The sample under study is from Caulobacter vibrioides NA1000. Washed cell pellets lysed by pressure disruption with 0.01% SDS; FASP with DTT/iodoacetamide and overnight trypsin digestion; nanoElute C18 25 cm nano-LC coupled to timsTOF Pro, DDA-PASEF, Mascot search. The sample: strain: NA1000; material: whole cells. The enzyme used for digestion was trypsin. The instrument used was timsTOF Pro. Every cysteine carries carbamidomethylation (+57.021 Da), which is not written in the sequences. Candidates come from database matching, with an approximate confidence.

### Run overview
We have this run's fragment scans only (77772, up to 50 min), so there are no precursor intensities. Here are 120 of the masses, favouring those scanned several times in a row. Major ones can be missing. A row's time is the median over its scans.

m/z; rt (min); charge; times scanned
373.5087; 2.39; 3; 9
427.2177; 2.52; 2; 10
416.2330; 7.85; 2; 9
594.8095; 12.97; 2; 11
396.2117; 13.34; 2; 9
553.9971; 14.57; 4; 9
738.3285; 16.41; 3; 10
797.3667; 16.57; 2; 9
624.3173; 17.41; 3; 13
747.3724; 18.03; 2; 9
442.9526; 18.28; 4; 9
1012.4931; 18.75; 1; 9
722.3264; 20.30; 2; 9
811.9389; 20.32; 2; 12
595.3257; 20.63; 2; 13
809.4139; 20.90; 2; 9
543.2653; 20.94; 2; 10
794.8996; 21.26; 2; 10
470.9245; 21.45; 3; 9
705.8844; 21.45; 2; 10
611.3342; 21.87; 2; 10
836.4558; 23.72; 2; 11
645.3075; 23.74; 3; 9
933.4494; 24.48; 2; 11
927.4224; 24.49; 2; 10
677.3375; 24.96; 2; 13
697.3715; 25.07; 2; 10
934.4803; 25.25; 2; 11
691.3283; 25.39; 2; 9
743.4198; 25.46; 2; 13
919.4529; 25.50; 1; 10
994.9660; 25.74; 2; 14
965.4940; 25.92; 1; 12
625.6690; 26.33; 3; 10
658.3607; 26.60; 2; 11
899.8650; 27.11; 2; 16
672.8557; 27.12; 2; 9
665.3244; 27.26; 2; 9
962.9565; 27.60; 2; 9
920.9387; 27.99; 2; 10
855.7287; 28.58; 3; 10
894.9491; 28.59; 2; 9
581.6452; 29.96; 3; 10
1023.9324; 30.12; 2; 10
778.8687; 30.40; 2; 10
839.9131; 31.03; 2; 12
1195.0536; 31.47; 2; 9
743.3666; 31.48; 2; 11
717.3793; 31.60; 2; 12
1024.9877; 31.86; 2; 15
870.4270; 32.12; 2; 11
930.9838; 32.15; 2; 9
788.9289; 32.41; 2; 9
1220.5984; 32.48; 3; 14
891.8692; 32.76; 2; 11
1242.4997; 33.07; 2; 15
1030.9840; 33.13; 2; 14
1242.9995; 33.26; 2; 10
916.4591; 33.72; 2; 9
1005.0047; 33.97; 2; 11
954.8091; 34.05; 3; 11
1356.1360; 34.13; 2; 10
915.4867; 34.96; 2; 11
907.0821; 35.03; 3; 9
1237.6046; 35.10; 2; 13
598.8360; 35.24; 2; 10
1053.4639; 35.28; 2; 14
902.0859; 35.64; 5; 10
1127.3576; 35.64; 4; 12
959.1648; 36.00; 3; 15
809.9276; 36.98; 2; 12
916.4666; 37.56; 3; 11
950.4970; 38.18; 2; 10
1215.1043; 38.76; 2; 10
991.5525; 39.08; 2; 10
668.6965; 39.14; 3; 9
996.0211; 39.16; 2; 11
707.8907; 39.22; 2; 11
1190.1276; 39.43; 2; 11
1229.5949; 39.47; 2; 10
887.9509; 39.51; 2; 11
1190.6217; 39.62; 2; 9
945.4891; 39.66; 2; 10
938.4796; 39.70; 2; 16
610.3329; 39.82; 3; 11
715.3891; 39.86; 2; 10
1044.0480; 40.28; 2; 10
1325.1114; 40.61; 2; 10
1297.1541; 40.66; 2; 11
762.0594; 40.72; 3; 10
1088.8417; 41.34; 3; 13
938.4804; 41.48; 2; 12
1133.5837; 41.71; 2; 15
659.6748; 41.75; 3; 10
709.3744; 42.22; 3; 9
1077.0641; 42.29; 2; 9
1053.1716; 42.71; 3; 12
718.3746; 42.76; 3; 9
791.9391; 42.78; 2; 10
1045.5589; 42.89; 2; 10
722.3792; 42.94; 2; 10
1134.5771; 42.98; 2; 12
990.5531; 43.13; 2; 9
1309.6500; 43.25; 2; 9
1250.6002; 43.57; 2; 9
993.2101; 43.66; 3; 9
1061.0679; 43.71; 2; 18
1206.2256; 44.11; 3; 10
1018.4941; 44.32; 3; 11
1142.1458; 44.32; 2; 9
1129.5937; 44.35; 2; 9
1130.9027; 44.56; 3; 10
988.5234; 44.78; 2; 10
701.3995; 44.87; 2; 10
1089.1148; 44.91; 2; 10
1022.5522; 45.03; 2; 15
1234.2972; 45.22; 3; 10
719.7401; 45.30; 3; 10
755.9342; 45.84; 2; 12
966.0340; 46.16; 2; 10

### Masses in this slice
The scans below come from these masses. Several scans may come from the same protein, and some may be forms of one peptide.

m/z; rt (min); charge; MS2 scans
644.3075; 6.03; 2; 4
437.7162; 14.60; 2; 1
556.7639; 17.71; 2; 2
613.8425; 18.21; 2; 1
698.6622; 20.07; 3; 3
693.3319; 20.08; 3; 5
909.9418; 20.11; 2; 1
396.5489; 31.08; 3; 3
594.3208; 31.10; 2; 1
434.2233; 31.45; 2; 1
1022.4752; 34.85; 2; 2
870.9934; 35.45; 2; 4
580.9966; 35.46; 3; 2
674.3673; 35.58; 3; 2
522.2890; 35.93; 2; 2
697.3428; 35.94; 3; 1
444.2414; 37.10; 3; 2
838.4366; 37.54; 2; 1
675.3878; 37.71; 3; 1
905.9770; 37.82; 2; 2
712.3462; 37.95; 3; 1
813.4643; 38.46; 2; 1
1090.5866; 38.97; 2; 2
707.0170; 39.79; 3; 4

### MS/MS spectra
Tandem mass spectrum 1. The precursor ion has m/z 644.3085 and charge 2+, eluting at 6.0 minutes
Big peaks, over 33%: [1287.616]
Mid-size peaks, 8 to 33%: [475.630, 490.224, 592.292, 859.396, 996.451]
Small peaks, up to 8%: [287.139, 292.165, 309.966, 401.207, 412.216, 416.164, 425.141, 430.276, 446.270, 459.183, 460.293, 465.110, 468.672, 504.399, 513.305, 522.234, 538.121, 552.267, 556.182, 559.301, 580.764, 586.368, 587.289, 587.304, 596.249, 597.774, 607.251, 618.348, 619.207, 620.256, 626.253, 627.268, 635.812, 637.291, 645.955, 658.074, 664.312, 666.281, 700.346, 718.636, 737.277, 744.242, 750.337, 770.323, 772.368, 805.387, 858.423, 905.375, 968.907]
What each peak is: 1287.616 -> parent, 996.451 -> y9, 859.396 -> y8, 490.224 -> y9-17^2, 772.368 -> y7, 587.289 -> b5, 559.301 -> a5, 287.139 -> y2-17, 401.207 -> y3, 292.165 -> b2
Peptide matches:
* KYHSAN(+0.98)GQPER	65%
* KYHSANGQ(+0.98)PER	30%
These differ only in where the modification sits.
Protein: Acetylornithine aminotransferase 2 (argD2, Q9A652)

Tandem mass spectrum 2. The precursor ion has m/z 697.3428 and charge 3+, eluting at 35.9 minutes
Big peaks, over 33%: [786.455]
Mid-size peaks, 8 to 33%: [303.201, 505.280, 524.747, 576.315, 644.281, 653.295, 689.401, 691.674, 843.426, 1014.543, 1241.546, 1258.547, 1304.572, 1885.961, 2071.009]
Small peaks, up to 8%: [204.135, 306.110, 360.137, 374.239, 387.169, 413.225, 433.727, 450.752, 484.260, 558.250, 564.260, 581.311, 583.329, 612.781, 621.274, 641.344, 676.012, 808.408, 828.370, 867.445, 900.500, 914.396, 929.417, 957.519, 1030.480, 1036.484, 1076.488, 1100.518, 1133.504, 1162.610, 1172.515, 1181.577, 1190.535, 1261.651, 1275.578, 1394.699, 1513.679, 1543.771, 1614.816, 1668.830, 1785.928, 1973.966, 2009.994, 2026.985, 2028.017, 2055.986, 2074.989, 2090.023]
What each peak is: 786.455 -> y8, 1885.961 -> y20, 576.315 -> y6, 1304.572 -> b14, 689.401 -> y7, 505.280 -> y5, 843.426 -> y18^2, 644.281 -> b14-17^2, 1014.543 -> y11, 691.674 -> parent-17^3, 303.201 -> y3, 900.500 -> y9, 957.519 -> y10, 374.239 -> y4, 484.260 -> internal PLAMA, 2090.023 -> parent, 306.110 -> b3, 828.370 -> b9, 1172.515 -> b13-18, 676.012 -> parent-64^3, 1543.771 -> y16, 1076.488 -> b11, 929.417 -> b10, 1614.816 -> y17, 413.225 -> internal PLAM, 1668.830 -> y18-17, 583.329 -> internal PLAMAV, 1190.535 -> b13, 450.752 -> y9^2, 1133.504 -> b12, 387.169 -> b4-18, 558.250 -> b12-18^2, 204.135 -> y2, 581.311 -> y12^2
Peptide matches:
* GM(+15.99)TVAAHGSTFGGNPLAMAVGK	99%
Protein: Acetylornithine aminotransferase 2 (argD2, Q9A652)

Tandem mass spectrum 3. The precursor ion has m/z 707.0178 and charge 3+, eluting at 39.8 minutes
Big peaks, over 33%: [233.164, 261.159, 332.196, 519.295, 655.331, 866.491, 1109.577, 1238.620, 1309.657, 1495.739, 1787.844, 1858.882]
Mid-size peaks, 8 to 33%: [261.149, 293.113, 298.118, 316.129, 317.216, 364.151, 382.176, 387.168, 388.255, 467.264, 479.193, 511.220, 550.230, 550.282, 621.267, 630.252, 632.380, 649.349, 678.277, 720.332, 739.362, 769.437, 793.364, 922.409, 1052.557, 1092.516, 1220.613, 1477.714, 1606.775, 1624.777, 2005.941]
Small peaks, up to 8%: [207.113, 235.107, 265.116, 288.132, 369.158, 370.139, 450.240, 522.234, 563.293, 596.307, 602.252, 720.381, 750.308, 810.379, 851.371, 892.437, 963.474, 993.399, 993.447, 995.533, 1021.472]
What each peak is: 866.491 -> y8, 1109.577 -> y11, 1309.657 -> y13, 1238.620 -> y12, 1495.739 -> y14, 261.159 -> b2, 332.196 -> b3, 233.164 -> a2, 1858.882 -> y17, 1787.844 -> y16, 655.331 -> y13^2, 519.295 -> y5, 1624.777 -> y15, 364.151 -> internal AYE, 1606.775 -> y15-18, 1477.714 -> y14-18, 632.380 -> y6, 550.230 -> internal AYEW, 2005.941 -> y18, 388.255 -> y4, 387.168 -> internal EWA, 649.349 -> internal PHIMAV, 479.193 -> internal YEW, 293.113 -> internal YE, 1052.557 -> y10, 550.282 -> internal PHIMA, 1220.613 -> y12-18, 769.437 -> y7, 511.220 -> internal FAYE, 316.129 -> internal EW, 317.216 -> y3, 739.362 -> y14-18^2, 298.118 -> internal EW-18, 382.176 -> internal FAY, 235.107 -> internal AY, 369.158 -> internal EWA-18, 265.116 -> internal YE-28, 995.533 -> y9, 810.379 -> b6, 207.113 -> internal AY-28, 288.132 -> internal EW-28
Peptide matches:
* LFAYEWAEGGEPHIMAVAK	99%
Protein: Acetylornithine aminotransferase 2 (argD2, Q9A652)

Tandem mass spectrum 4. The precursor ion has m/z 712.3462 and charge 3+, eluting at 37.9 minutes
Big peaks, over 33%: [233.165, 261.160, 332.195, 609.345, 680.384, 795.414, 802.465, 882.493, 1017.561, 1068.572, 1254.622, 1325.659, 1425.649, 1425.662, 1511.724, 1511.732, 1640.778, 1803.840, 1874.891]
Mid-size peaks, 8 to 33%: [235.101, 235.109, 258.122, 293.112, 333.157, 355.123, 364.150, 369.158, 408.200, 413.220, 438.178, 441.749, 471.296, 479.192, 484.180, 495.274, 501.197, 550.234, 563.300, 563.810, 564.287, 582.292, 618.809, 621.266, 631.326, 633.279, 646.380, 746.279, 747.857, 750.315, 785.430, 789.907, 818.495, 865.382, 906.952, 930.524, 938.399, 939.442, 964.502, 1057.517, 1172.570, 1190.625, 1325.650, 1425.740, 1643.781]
Relative to scan 3, the neutral mass is about 15.99 Da heavier. Shared peaks include scan 3's b2 and b3. Shifted by that mass: scan 3's y7 to 785.430, y8 to 882.493, y12 to 1254.622, y13 to 1325.650, y14 to 1511.732.
What each peak is: 1511.732 -> y14, 1874.891 -> y17, 1803.840 -> y16, 882.493 -> y8, 1640.778 -> y15, 332.195 -> b3, 261.160 -> b2, 233.165 -> a2, 1254.622 -> y12, 550.234 -> internal AYEW, 785.430 -> y7, 364.150 -> internal AYE, 818.495 -> y8-64, 1190.625 -> y12-64, 441.749 -> y8^2, 471.296 -> y5-64, 747.857 -> y14-17^2, 1325.650 -> y13, 618.809 -> y12-18^2, 563.300 -> y11^2, 479.192 -> internal YEW, 865.382 -> b15-18^2
Peptide matches:
* LFAYEWAEGGEPHIM(+15.99)AVAK	99%
Protein: Acetylornithine aminotransferase 2 (argD2, Q9A652)
Likely co-fragmented peptide: MLYSQGVSLDALK, charge 2, m/z 712.88; its peaks: 646.380 -> y6, 802.465 -> y8, 930.524 -> y9, 1017.561 -> y10

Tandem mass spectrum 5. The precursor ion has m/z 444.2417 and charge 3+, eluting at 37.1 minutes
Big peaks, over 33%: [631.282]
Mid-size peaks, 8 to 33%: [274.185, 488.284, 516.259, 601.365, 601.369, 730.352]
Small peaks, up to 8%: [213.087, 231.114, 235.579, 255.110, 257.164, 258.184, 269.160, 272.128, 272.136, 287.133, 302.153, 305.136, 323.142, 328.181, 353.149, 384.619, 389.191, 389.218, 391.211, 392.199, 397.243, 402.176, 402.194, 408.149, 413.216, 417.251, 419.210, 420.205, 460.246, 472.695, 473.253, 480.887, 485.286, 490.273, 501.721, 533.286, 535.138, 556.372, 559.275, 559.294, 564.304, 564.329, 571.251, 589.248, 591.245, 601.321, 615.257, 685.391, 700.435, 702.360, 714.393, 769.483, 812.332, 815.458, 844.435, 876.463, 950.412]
What each peak is: 631.282 -> b5, 488.284 -> y4, 730.352 -> b6, 274.185 -> y2, 601.365 -> y5, 516.259 -> b4, 419.210 -> b3, 389.218 -> y3, 255.110 -> b2-17, 402.176 -> b3-17, 391.211 -> a3, 272.136 -> b2, 700.435 -> y6, 815.458 -> y7, 213.087 -> internal PD, 413.216 -> b7-18^2, 257.164 -> y2-17, 702.360 -> a6
Peptide matches:
* DRFPDVIVDVR	99%
Protein: Acetylornithine aminotransferase 2 (argD2, Q9A652)

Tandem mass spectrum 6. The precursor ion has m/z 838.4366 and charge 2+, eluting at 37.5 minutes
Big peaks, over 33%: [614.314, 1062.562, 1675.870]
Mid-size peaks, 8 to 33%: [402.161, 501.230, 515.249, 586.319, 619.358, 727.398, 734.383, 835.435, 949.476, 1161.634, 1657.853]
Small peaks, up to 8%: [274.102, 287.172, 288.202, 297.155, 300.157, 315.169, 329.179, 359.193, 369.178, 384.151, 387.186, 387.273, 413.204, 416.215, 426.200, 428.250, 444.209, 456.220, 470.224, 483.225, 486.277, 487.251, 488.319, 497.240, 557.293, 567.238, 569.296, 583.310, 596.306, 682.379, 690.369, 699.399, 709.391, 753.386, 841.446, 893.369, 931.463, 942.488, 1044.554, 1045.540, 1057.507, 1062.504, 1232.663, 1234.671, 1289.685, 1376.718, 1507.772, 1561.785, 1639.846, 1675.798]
What each peak is: 1675.870 -> parent, 1062.562 -> y9, 614.314 -> b7, 949.476 -> y8, 515.249 -> b6, 835.435 -> y7, 1161.634 -> y10, 586.319 -> a7, 727.398 -> b8, 734.383 -> y6, 619.358 -> y5, 497.240 -> b6-18, 596.306 -> b7-18, 487.251 -> a6, 1289.685 -> y12, 426.200 -> b5-18, 488.319 -> y4, 387.186 -> b4, 288.202 -> y2, 444.209 -> b5, 709.391 -> b8-18, 753.386 -> y14^2, 300.157 -> b3, 1376.718 -> y13, 1045.540 -> y9-17, 387.273 -> y3, 274.102 -> internal GES, 416.215 -> a5, 359.193 -> a4, 1044.554 -> y9-18, 428.250 -> internal VLNT, 1057.507 -> b11, 329.179 -> internal LNT, 699.399 -> a8, 369.178 -> b4-18, 841.446 -> b9, 931.463 -> y8-18, 1232.663 -> y11, 942.488 -> b10
Peptide matches:
* IGESGAVLNTDMTVIR	99%
Protein: DUF599 domain-containing protein (CCNA_01070, A0A0H3C5G8)

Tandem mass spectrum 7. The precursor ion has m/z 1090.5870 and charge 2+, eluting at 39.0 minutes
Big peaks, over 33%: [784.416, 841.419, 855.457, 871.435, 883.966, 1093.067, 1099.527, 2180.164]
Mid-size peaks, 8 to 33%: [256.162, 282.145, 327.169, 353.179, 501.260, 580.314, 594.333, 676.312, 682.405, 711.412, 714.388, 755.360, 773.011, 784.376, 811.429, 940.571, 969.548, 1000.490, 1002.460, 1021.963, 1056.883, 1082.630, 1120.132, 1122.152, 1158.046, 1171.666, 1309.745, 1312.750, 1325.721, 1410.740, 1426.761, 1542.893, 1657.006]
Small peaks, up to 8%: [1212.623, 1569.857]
What each peak is: 2180.164 -> parent, 871.435 -> y9, 1099.527 -> y11, 883.966 -> y18^2, 855.457 -> b10, 784.416 -> b9, 256.162 -> b3, 1309.745 -> b14, 594.333 -> b7-18, 1325.721 -> y13, 1212.623 -> y12
Peptide matches:
* AAIASPTTAAIIVEPVQ(+0.98)GEGGAR	70%
Protein: Acetylornithine aminotransferase 2 (argD2, Q9A652), if the peptide is right

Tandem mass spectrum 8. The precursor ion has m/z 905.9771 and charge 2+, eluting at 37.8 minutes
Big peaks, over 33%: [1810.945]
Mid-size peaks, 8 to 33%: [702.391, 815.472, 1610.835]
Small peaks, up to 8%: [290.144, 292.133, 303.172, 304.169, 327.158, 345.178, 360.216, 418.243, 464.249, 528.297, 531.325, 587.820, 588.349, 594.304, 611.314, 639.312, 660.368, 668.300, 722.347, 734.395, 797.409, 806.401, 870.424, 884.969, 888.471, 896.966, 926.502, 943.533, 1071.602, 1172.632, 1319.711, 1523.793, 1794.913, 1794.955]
What each peak is: 1810.945 -> parent, 1610.835 -> y14, 702.391 -> y6, 815.472 -> y7, 1172.632 -> y10, 1071.602 -> y9, 943.533 -> y8, 1523.793 -> y13, 660.368 -> y11^2, 896.966 -> parent-18^2, 639.312 -> b6, 588.349 -> y5, 1319.711 -> y11, 926.502 -> y8-17, 290.144 -> y2, 531.325 -> y4, 418.243 -> y3, 797.409 -> y14-17^2, 722.347 -> b7-18, 345.178 -> b4
Peptide matches:
* TVSGFFTQQLNGLKDR	99%
Protein: Acetylornithine aminotransferase 2 (argD2, Q9A652)

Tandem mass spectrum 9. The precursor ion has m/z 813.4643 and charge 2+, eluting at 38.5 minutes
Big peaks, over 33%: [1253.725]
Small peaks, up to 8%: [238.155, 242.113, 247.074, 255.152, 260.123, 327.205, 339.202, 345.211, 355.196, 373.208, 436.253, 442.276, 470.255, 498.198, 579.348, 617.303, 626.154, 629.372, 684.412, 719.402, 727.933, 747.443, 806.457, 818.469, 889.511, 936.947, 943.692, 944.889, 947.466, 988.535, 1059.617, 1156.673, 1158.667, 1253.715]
What each peak is: 1253.725 -> b12, 242.113 -> b3-18, 355.196 -> b4-18, 373.208 -> b4, 260.123 -> b3, 345.211 -> a4, 442.276 -> b9^2
Peptide matches:
* STALRLLAGLEQPTR	35%
Protein: Maltose/maltodextrin transport ATP-binding protein malK (malK, A0A0H3C9U1), if the peptide is right

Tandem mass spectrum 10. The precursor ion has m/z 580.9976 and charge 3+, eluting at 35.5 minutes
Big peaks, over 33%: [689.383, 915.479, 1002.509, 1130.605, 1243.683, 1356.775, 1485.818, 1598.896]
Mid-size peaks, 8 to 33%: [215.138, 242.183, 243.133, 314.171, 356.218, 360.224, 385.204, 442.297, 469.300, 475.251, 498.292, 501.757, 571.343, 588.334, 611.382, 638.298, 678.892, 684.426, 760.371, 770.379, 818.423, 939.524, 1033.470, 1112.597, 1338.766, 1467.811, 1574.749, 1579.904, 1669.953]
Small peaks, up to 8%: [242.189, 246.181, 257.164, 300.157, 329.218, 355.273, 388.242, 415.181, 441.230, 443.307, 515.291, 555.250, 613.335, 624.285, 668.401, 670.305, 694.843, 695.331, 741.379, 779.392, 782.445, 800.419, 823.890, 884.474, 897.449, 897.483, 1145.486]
What each peak is: 1485.818 -> y13, 1130.605 -> y10, 915.479 -> y8, 1356.775 -> y12, 1598.896 -> y14, 1002.509 -> y9, 689.383 -> y6, 1243.683 -> y11, 356.218 -> internal LEI, 1467.811 -> y13-18, 678.892 -> y12^2, 475.251 -> y4, 243.133 -> internal LE, 501.757 -> y9^2, 385.204 -> b4, 215.138 -> internal TL, 611.382 -> b6, 1112.597 -> y10-18, 1669.953 -> y15, 360.224 -> y3, 588.334 -> y5, 314.171 -> internal ALE, 498.292 -> b5, 818.423 -> y7, 469.300 -> internal LEII, 1338.766 -> y12-18, 670.305 -> internal PETLDN, 355.273 -> internal IIK, 329.218 -> internal IKS, 415.181 -> internal SPET, 800.419 -> y7-18, 246.181 -> y2
Peptide matches:
* AALEIIKSPETLDNVK	99%
Protein: Acetylornithine aminotransferase 2 (argD2, Q9A652)

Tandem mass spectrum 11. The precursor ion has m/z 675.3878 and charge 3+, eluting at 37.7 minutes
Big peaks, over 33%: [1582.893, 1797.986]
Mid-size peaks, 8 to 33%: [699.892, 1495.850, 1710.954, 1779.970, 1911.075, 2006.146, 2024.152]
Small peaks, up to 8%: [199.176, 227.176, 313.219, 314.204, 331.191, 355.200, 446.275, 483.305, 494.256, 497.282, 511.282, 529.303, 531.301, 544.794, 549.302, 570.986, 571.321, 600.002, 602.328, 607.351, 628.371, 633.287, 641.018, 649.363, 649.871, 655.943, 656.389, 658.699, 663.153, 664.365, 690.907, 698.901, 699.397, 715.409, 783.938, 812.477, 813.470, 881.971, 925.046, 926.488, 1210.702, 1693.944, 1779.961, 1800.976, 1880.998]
What each peak is: 1797.986 -> y16, 1582.893 -> y14, 1779.970 -> y16-18, 1710.954 -> y15, 2024.152 -> parent, 1911.075 -> y17, 1495.850 -> y13, 699.892 -> y12^2 13C2, 699.397 -> y12^2 13C, 649.871 -> y11^2 13C, 649.363 -> y11^2, 698.901 -> y12^2, 600.002 -> y16^3, 1693.944 -> y15-17, 602.328 -> y5, 511.282 -> b5-18, 812.477 -> y7, 1210.702 -> y10, 628.371 -> b6, 715.409 -> y6, 571.321 -> y15^3 13C, 549.302 -> y9^2, 529.303 -> b5, 314.204 -> b3, 227.176 -> b2, 570.986 -> y15^3
Peptide matches:
* LLSQSVVSLREPIAEINR	99%
Protein: histidine kinase (CCNA_01352, A0A0H3C728)

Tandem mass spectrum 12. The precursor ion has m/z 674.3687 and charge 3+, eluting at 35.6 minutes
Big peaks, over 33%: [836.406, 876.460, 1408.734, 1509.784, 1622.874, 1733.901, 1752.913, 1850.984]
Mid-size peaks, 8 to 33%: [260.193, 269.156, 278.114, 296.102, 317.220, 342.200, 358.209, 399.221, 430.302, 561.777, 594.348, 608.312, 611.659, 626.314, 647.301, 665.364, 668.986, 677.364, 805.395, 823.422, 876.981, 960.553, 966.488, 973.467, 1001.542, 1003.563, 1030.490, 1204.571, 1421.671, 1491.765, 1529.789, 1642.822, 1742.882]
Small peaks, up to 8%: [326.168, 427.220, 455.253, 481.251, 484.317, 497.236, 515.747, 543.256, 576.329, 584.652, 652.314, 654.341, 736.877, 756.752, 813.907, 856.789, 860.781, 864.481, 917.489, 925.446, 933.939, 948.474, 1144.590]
What each peak is: 1509.784 -> y15, 1622.874 -> y16, 1850.984 -> y18, 1408.734 -> y14, 1733.901 -> y17-18, 876.460 -> y17^2, 1491.765 -> y15-18, 399.221 -> b4, 430.302 -> y4, 1001.542 -> y9, 342.200 -> internal VEL, 260.193 -> y2, 317.220 -> y3, 917.489 -> y18-17^2, 864.481 -> y8, 484.317 -> y5-17
Peptide matches:
* AVVELTGGGVHHSFEAIGLK	99%
Protein: NAD/mycothiol-dependent formaldehyde dehydrogenase (CCNA_03124, A0A0H3CBH0)

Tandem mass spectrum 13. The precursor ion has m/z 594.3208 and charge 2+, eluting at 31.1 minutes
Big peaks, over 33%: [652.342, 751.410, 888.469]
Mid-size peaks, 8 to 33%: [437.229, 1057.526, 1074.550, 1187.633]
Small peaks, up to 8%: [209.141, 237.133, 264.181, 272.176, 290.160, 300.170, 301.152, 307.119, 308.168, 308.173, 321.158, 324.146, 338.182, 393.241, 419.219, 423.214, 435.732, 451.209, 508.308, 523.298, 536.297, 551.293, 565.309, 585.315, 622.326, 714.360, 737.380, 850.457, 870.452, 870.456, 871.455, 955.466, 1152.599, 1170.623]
What each peak is: 888.469 -> y7, 652.342 -> y5, 751.410 -> y6, 1187.633 -> parent, 437.229 -> b3, 1074.550 -> y8, 1057.526 -> y8-17, 536.297 -> b4, 324.146 -> internal WH, 565.309 -> y4, 237.133 -> internal HV, 272.176 -> a2, 209.141 -> internal HV-28, 871.455 -> y7-18 13C, 300.170 -> b2, 870.456 -> y7-18, 423.214 -> internal WHV, 419.219 -> b3-18, 321.158 -> y2-17, 338.182 -> y2, 435.732 -> y7-18^2, 585.315 -> parent-18^2, 850.457 -> b7, 737.380 -> b6, 301.152 -> internal VSN
Peptide matches:
* LWHVSNIYR	99%
Protein: Acetylornithine aminotransferase 2 (argD2, Q9A652)

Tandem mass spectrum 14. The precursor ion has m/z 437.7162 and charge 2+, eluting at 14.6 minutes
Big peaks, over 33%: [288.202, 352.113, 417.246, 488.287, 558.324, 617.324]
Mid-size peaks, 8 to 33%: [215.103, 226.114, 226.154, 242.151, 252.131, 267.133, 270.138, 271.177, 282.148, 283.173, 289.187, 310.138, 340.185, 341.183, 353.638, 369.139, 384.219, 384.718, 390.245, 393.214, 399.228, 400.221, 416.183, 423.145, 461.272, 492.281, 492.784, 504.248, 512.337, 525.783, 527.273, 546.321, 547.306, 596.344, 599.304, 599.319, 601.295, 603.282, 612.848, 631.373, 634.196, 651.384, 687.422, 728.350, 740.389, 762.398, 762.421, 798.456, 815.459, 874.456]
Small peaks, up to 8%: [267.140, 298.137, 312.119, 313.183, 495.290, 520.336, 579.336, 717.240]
What each peak is: 617.324 -> y5, 488.287 -> y4, 417.246 -> y3, 288.202 -> y2, 369.139 -> b3-18, 599.319 -> y5-18, 399.228 -> y3-18, 271.177 -> y2-17, 728.350 -> y6-17, 400.221 -> y3-17
Peptide matches:
* EQEAELR	85%
Protein: histidine kinase (CCNA_01352, A0A0H3C728)

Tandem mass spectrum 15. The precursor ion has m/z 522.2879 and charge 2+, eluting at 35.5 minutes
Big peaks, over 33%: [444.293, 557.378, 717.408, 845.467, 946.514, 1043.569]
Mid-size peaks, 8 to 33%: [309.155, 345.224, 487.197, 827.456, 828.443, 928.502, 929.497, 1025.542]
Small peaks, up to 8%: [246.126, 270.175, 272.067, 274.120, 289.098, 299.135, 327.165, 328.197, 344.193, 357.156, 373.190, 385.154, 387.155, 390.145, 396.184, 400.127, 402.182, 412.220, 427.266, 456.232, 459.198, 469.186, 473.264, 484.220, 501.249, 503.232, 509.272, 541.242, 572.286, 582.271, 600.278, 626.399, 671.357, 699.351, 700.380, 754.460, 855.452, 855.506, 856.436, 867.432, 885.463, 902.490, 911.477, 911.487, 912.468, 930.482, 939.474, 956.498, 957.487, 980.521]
What each peak is: 717.408 -> y6, 845.467 -> y7, 946.514 -> y8, 1043.569 -> parent, 557.378 -> y5, 444.293 -> y4, 828.443 -> y7-17, 345.224 -> y3, 309.155 -> b3-18, 487.197 -> b4, 928.502 -> y8-18, 327.165 -> b3, 328.197 -> y3-17, 600.278 -> b5, 427.266 -> y4-17, 390.145 -> internal TQC, 700.380 -> y6-17, 246.126 -> internal CL-28, 699.351 -> b6, 572.286 -> a5, 582.271 -> b5-18, 373.190 -> internal CLV, 402.182 -> internal QCL, 289.098 -> internal QC, 274.120 -> internal CL, 469.186 -> b4-18, 501.249 -> internal QCLV, 671.357 -> a6
Peptide matches:
* PTQCLVGLR	99%
Protein: Acetylornithine aminotransferase 2 (argD2, Q9A652)

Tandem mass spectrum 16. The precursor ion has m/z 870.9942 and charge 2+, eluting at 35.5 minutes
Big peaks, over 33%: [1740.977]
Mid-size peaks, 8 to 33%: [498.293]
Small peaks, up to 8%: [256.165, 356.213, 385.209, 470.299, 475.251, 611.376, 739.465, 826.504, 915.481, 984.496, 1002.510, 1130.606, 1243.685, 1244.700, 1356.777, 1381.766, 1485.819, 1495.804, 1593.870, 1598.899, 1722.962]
The same neutral mass as scan 10, in a different charge state and at about the same time. Shared peaks include scan 10's y4, y8, y9, y10, y11, y12, y13 and y14.
What each peak is: 1740.977 -> parent, 498.293 -> b5, 1002.510 -> y9, 385.209 -> b4, 1130.606 -> y10, 611.376 -> b6, 915.481 -> y8, 826.504 -> b8, 1356.777 -> y12, 470.299 -> a5, 1598.899 -> y14, 1485.819 -> y13, 739.465 -> b7, 256.165 -> b3, 475.251 -> y4, 1243.685 -> y11, 1381.766 -> b13, 1495.804 -> b14, 984.496 -> y9-18
Peptide matches:
* AALEIIKSPETLDNVK	99%
Protein: Acetylornithine aminotransferase 2 (argD2, Q9A652)

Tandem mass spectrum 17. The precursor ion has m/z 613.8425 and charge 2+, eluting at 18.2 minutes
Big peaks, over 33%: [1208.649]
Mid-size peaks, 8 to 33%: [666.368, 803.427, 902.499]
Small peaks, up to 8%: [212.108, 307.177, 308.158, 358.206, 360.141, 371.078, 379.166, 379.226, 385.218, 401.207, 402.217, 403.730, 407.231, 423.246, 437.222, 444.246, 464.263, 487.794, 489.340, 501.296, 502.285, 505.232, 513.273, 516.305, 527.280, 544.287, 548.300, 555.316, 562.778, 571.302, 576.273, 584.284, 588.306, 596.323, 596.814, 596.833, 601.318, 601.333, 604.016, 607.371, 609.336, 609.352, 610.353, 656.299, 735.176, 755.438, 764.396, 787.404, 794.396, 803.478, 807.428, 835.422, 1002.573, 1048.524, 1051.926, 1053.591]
What each peak is: 666.368 -> y6, 803.427 -> y7, 902.499 -> y8, 544.287 -> b5-17, 308.158 -> b3-17, 402.217 -> y7^2, 307.177 -> b3-18, 609.352 -> y5, 358.206 -> y3-17, 407.231 -> b4-17, 835.422 -> b8-17
Peptide matches:
* QPVVHGPHLSR	90%
Protein: DUF599 domain-containing protein (CCNA_01070, A0A0H3C5G8)

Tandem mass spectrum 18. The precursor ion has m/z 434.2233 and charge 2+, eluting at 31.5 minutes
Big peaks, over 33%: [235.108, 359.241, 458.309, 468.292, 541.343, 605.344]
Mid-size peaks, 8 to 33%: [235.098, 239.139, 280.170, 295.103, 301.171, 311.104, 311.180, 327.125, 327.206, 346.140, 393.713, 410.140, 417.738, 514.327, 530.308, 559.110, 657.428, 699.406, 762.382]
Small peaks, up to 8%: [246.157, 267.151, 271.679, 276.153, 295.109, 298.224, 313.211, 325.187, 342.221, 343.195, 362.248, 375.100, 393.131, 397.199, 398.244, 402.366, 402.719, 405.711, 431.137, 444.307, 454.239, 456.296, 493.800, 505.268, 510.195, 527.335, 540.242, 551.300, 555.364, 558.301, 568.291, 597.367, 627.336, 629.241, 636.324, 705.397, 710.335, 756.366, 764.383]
What each peak is: 458.309 -> y4, 541.343 -> y5-64, 359.241 -> y3, 605.344 -> y5, 235.108 -> a2, 410.140 -> b3, 346.140 -> b3-64, 246.157 -> y2
Peptide matches:
* DFM(+15.99)VLAR	99%
Protein: Acetylornithine aminotransferase 2 (argD2, Q9A652)

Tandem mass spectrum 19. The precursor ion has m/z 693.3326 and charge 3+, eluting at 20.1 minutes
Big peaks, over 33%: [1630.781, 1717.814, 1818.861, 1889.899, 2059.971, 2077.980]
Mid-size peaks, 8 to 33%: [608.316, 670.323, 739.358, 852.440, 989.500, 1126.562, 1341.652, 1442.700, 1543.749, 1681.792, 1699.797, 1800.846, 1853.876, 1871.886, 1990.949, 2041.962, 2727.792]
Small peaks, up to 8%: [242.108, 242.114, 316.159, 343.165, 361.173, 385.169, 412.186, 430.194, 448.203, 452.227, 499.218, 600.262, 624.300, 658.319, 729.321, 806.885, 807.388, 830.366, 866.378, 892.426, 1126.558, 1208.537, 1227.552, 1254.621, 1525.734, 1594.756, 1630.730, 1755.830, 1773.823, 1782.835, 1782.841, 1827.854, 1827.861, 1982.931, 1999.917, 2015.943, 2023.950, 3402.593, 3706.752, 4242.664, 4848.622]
What each peak is: 1889.899 -> y17, 1818.861 -> y16, 1717.814 -> y15, 1630.781 -> y14, 2077.980 -> parent, 1543.749 -> y13, 739.358 -> y6, 1871.886 -> y17-18, 1442.700 -> y12, 989.500 -> y8, 1341.652 -> y11, 852.440 -> y7, 1800.846 -> y16-18, 670.323 -> b13^2, 608.316 -> y5, 1699.797 -> y15-18, 1990.949 -> y18, 361.173 -> b4, 452.227 -> y3, 1126.558 -> y9, 430.194 -> b5-18, 242.114 -> b3-18, 1254.621 -> y10, 343.165 -> b4-18, 1525.734 -> y13-18, 807.388 -> y14-17^2, 806.885 -> y14-18^2, 1208.537 -> b12-18, 448.203 -> b5
Peptide matches:
* STATSSTTSQHHIMGVYNR	99%
Protein: Acetylornithine aminotransferase 2 (argD2, Q9A652)

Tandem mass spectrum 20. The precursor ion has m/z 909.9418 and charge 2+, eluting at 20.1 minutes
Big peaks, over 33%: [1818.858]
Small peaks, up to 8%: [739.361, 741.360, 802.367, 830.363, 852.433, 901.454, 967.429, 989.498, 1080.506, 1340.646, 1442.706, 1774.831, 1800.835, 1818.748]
Relative to scan 19, the neutral mass is about 259.11 Da lighter. The peaks in common include that scan's y6, y7, y8 and y12.
What each peak is: 1818.858 -> parent, 967.429 -> b9, 989.498 -> y8, 739.361 -> y6, 1080.506 -> b10, 852.433 -> y7, 802.367 -> a8, 830.363 -> b8, 1442.706 -> y12
Peptide matches:
* TSSTTSQHHIMGVYNR	90%
Protein: Acetylornithine aminotransferase 2 (argD2, Q9A652)

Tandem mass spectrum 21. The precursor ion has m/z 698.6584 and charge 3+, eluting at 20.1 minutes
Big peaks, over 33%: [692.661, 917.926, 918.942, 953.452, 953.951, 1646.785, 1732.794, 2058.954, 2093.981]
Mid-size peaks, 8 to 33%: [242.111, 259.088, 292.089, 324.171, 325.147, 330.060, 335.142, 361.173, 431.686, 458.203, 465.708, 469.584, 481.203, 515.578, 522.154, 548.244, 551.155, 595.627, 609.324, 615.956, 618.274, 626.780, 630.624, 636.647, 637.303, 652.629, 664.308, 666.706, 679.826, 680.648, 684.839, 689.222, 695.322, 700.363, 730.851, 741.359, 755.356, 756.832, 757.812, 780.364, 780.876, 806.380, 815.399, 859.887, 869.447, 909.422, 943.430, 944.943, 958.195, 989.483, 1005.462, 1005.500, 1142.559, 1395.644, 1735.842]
Relative to scan 19, this peptide measures about 15.98 Da heavier. Shared peaks include scan 19's b4. Moved by the same mass: scan 19's y8 to 1005.500, y9 to 1142.559, y14 to 1646.785.
What each peak is: 1646.785 -> y14, 953.951 -> y17^2 13C, 917.926 -> y16^2, 2093.981 -> parent, 953.452 -> y17^2, 692.661 -> parent-18^3, 755.356 -> y6, 1142.559 -> y9, 1005.500 -> y8, 242.111 -> b3-18, 361.173 -> b4, 909.422 -> y16-17^2, 618.274 -> b7-18, 944.943 -> y17-17^2
Peptide matches:
* STATSSTTSQHHIM(+15.99)GVYNR	90%
Protein: Acetylornithine aminotransferase 2 (argD2, Q9A652)

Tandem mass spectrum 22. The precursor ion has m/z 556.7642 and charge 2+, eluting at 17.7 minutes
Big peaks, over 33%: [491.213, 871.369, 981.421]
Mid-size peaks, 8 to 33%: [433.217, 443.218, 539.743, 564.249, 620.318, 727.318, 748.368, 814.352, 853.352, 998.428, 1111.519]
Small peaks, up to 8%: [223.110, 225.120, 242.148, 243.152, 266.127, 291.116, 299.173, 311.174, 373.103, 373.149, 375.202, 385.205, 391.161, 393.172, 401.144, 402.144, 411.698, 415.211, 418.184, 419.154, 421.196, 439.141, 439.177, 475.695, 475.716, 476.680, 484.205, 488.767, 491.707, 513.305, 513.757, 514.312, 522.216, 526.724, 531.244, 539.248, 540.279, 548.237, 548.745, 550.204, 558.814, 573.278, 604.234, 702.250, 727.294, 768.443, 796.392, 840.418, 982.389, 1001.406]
What each peak is: 871.369 -> y8, 981.421 -> y9-18, 491.213 -> y9-18^2, 727.318 -> y6, 433.217 -> y4, 564.249 -> y5, 853.352 -> y8-18, 814.352 -> y7, 299.173 -> b3, 982.389 -> y9-17, 491.707 -> y9-17^2, 415.211 -> y4-18, 242.148 -> b2, 225.120 -> b2-17
Peptide matches:
* IQGSYMGSNR	99%
Protein: NAD/mycothiol-dependent formaldehyde dehydrogenase (CCNA_03124, A0A0H3CBH0)

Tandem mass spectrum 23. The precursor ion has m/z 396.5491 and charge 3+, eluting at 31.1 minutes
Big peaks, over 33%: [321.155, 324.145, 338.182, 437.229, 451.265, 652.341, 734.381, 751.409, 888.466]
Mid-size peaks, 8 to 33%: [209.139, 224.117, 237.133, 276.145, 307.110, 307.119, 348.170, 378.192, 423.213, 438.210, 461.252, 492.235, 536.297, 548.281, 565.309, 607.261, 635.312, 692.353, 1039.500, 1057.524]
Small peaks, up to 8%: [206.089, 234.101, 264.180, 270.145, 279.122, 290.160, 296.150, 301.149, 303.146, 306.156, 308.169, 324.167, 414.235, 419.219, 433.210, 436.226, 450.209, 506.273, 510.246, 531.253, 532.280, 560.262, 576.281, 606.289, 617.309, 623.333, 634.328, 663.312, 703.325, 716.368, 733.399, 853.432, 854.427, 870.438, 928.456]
The same neutral mass as scan 13, in a different charge state and at about the same time. Recurring here: scan 13's b3, b4, y2, y4, y5, y6 and y7.
What each peak is: 652.341 -> y5, 751.409 -> y6, 338.182 -> y2, 437.229 -> b3, 324.145 -> internal WH, 734.381 -> y6-17, 888.466 -> y7, 451.265 -> y3, 321.155 -> y2-17, 635.312 -> y5-17, 1057.524 -> y8-17, 565.309 -> y4, 423.213 -> internal WHV, 548.281 -> y4-17, 237.133 -> internal HV, 536.297 -> b4, 438.210 -> internal HVSN, 209.139 -> internal HV-28, 510.246 -> internal WHVS, 324.167 -> internal HVS, 419.219 -> b3-18, 623.333 -> b5, 306.156 -> internal HVS-18, 296.150 -> internal WH-28, 436.226 -> y7-17^2, 733.399 -> y6-18, 634.328 -> y5-18, 301.149 -> internal VSN, 414.235 -> internal VSNI
Peptide matches:
* LWHVSNIYR	99%
Protein: Acetylornithine aminotransferase 2 (argD2, Q9A652)

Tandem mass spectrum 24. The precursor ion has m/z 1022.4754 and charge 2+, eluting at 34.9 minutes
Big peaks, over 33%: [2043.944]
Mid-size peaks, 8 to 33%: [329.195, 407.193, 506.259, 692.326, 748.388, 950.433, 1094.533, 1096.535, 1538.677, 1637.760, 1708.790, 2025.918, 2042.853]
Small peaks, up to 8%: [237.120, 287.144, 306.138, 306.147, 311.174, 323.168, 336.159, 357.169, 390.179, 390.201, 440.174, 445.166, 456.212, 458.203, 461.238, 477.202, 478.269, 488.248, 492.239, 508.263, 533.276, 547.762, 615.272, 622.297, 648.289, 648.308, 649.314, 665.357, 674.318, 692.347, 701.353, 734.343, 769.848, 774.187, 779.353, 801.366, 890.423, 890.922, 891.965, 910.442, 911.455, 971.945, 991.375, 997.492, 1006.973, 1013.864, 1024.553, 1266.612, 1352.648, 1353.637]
What each peak is: 2043.944 -> parent, 407.193 -> b4, 506.259 -> b5, 1637.760 -> y16, 692.326 -> b7, 329.195 -> y3, 950.433 -> b10, 1708.790 -> y17, 1538.677 -> y15, 1094.533 -> y10, 779.353 -> b8, 488.248 -> b5-18, 648.308 -> y6, 336.159 -> b3, 674.318 -> b7-18, 478.269 -> a5, 890.922 -> y18^2 13C, 237.120 -> a2, 533.276 -> y5, 547.762 -> y10^2, 769.848 -> y15^2, 971.945 -> y19^2, 1352.648 -> y13, 306.147 -> internal YAA, 910.442 -> y8, 997.492 -> y9, 890.423 -> y18^2
Peptide matches:
* TYAAVN(+0.98)ASGNPSYVDGFGPR	95%
Protein: Acetylornithine aminotransferase 2 (argD2, Q9A652)

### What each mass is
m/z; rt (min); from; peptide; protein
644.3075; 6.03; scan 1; KYHSAN(+0.98)GQPER (site uncertain); argD2
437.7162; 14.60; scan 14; EQEAELR; histidine kinase (A0A0H3C728)
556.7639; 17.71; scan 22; IQGSYMGSNR; NAD/mycothiol-dependent formaldehyde dehydrogenase (A0A0H3CBH0)
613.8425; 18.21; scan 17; QPVVHGPHLSR; DUF599 domain-containing protein (A0A0H3C5G8)
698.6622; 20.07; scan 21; STATSSTTSQHHIM(+15.99)GVYNR; argD2
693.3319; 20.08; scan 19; STATSSTTSQHHIMGVYNR; argD2
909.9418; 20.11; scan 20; TSSTTSQHHIMGVYNR; argD2
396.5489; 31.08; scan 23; LWHVSNIYR; argD2
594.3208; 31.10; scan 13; LWHVSNIYR; argD2
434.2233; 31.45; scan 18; DFM(+15.99)VLAR; argD2
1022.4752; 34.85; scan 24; TYAAVN(+0.98)ASGNPSYVDGFGPR; argD2
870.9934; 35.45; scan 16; AALEIIKSPETLDNVK; argD2
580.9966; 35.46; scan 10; AALEIIKSPETLDNVK; argD2
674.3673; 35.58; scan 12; AVVELTGGGVHHSFEAIGLK; NAD/mycothiol-dependent formaldehyde dehydrogenase (A0A0H3CBH0)
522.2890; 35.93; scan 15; PTQCLVGLR; argD2
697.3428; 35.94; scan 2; GM(+15.99)TVAAHGSTFGGNPLAMAVGK; argD2
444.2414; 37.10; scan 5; DRFPDVIVDVR; argD2
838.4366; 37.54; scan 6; IGESGAVLNTDMTVIR; DUF599 domain-containing protein (A0A0H3C5G8)
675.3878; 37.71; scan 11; LLSQSVVSLREPIAEINR; histidine kinase (A0A0H3C728)
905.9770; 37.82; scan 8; TVSGFFTQQLNGLKDR; argD2
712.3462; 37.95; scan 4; LFAYEWAEGGEPHIM(+15.99)AVAK; argD2
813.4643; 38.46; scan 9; STALRLLAGLEQPTR (only a guess); malK, if the peptide is right
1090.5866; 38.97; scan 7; AAIASPTTAAIIVEPVQ(+0.98)GEGGAR (uncertain); argD2, if the peptide is right
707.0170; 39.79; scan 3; LFAYEWAEGGEPHIMAVAK; argD2

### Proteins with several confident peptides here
- Scans 1, 2, 3, 4, 5, 8, 10, 13, 15, 16, 18, 19, 20, 21, 23 and 24: 12 peptides of Acetylornithine aminotransferase 2 (argD2, Q9A652). These scans cover residues 2-20, 71-79, 118-128, 142-161, 203-211, 236-254, 274-336 and 352-358 of its 405 residues. Scan 7 may belong here too.
- Scans 6 and 17: 2 peptides of DUF599 domain-containing protein (CCNA_01070, A0A0H3C5G8). These scans cover residues 26-41 and 229-239 of its 249 residues.
- Scans 11 and 14: 2 peptides of histidine kinase (CCNA_01352, A0A0H3C728). These scans cover residues 127-144 and 275-281 of its 543 residues.
- Scans 12 and 22: 2 peptides of NAD/mycothiol-dependent formaldehyde dehydrogenase (CCNA_03124, A0A0H3CBH0). These scans cover residues 245-264 and 305-314 of its 366 residues.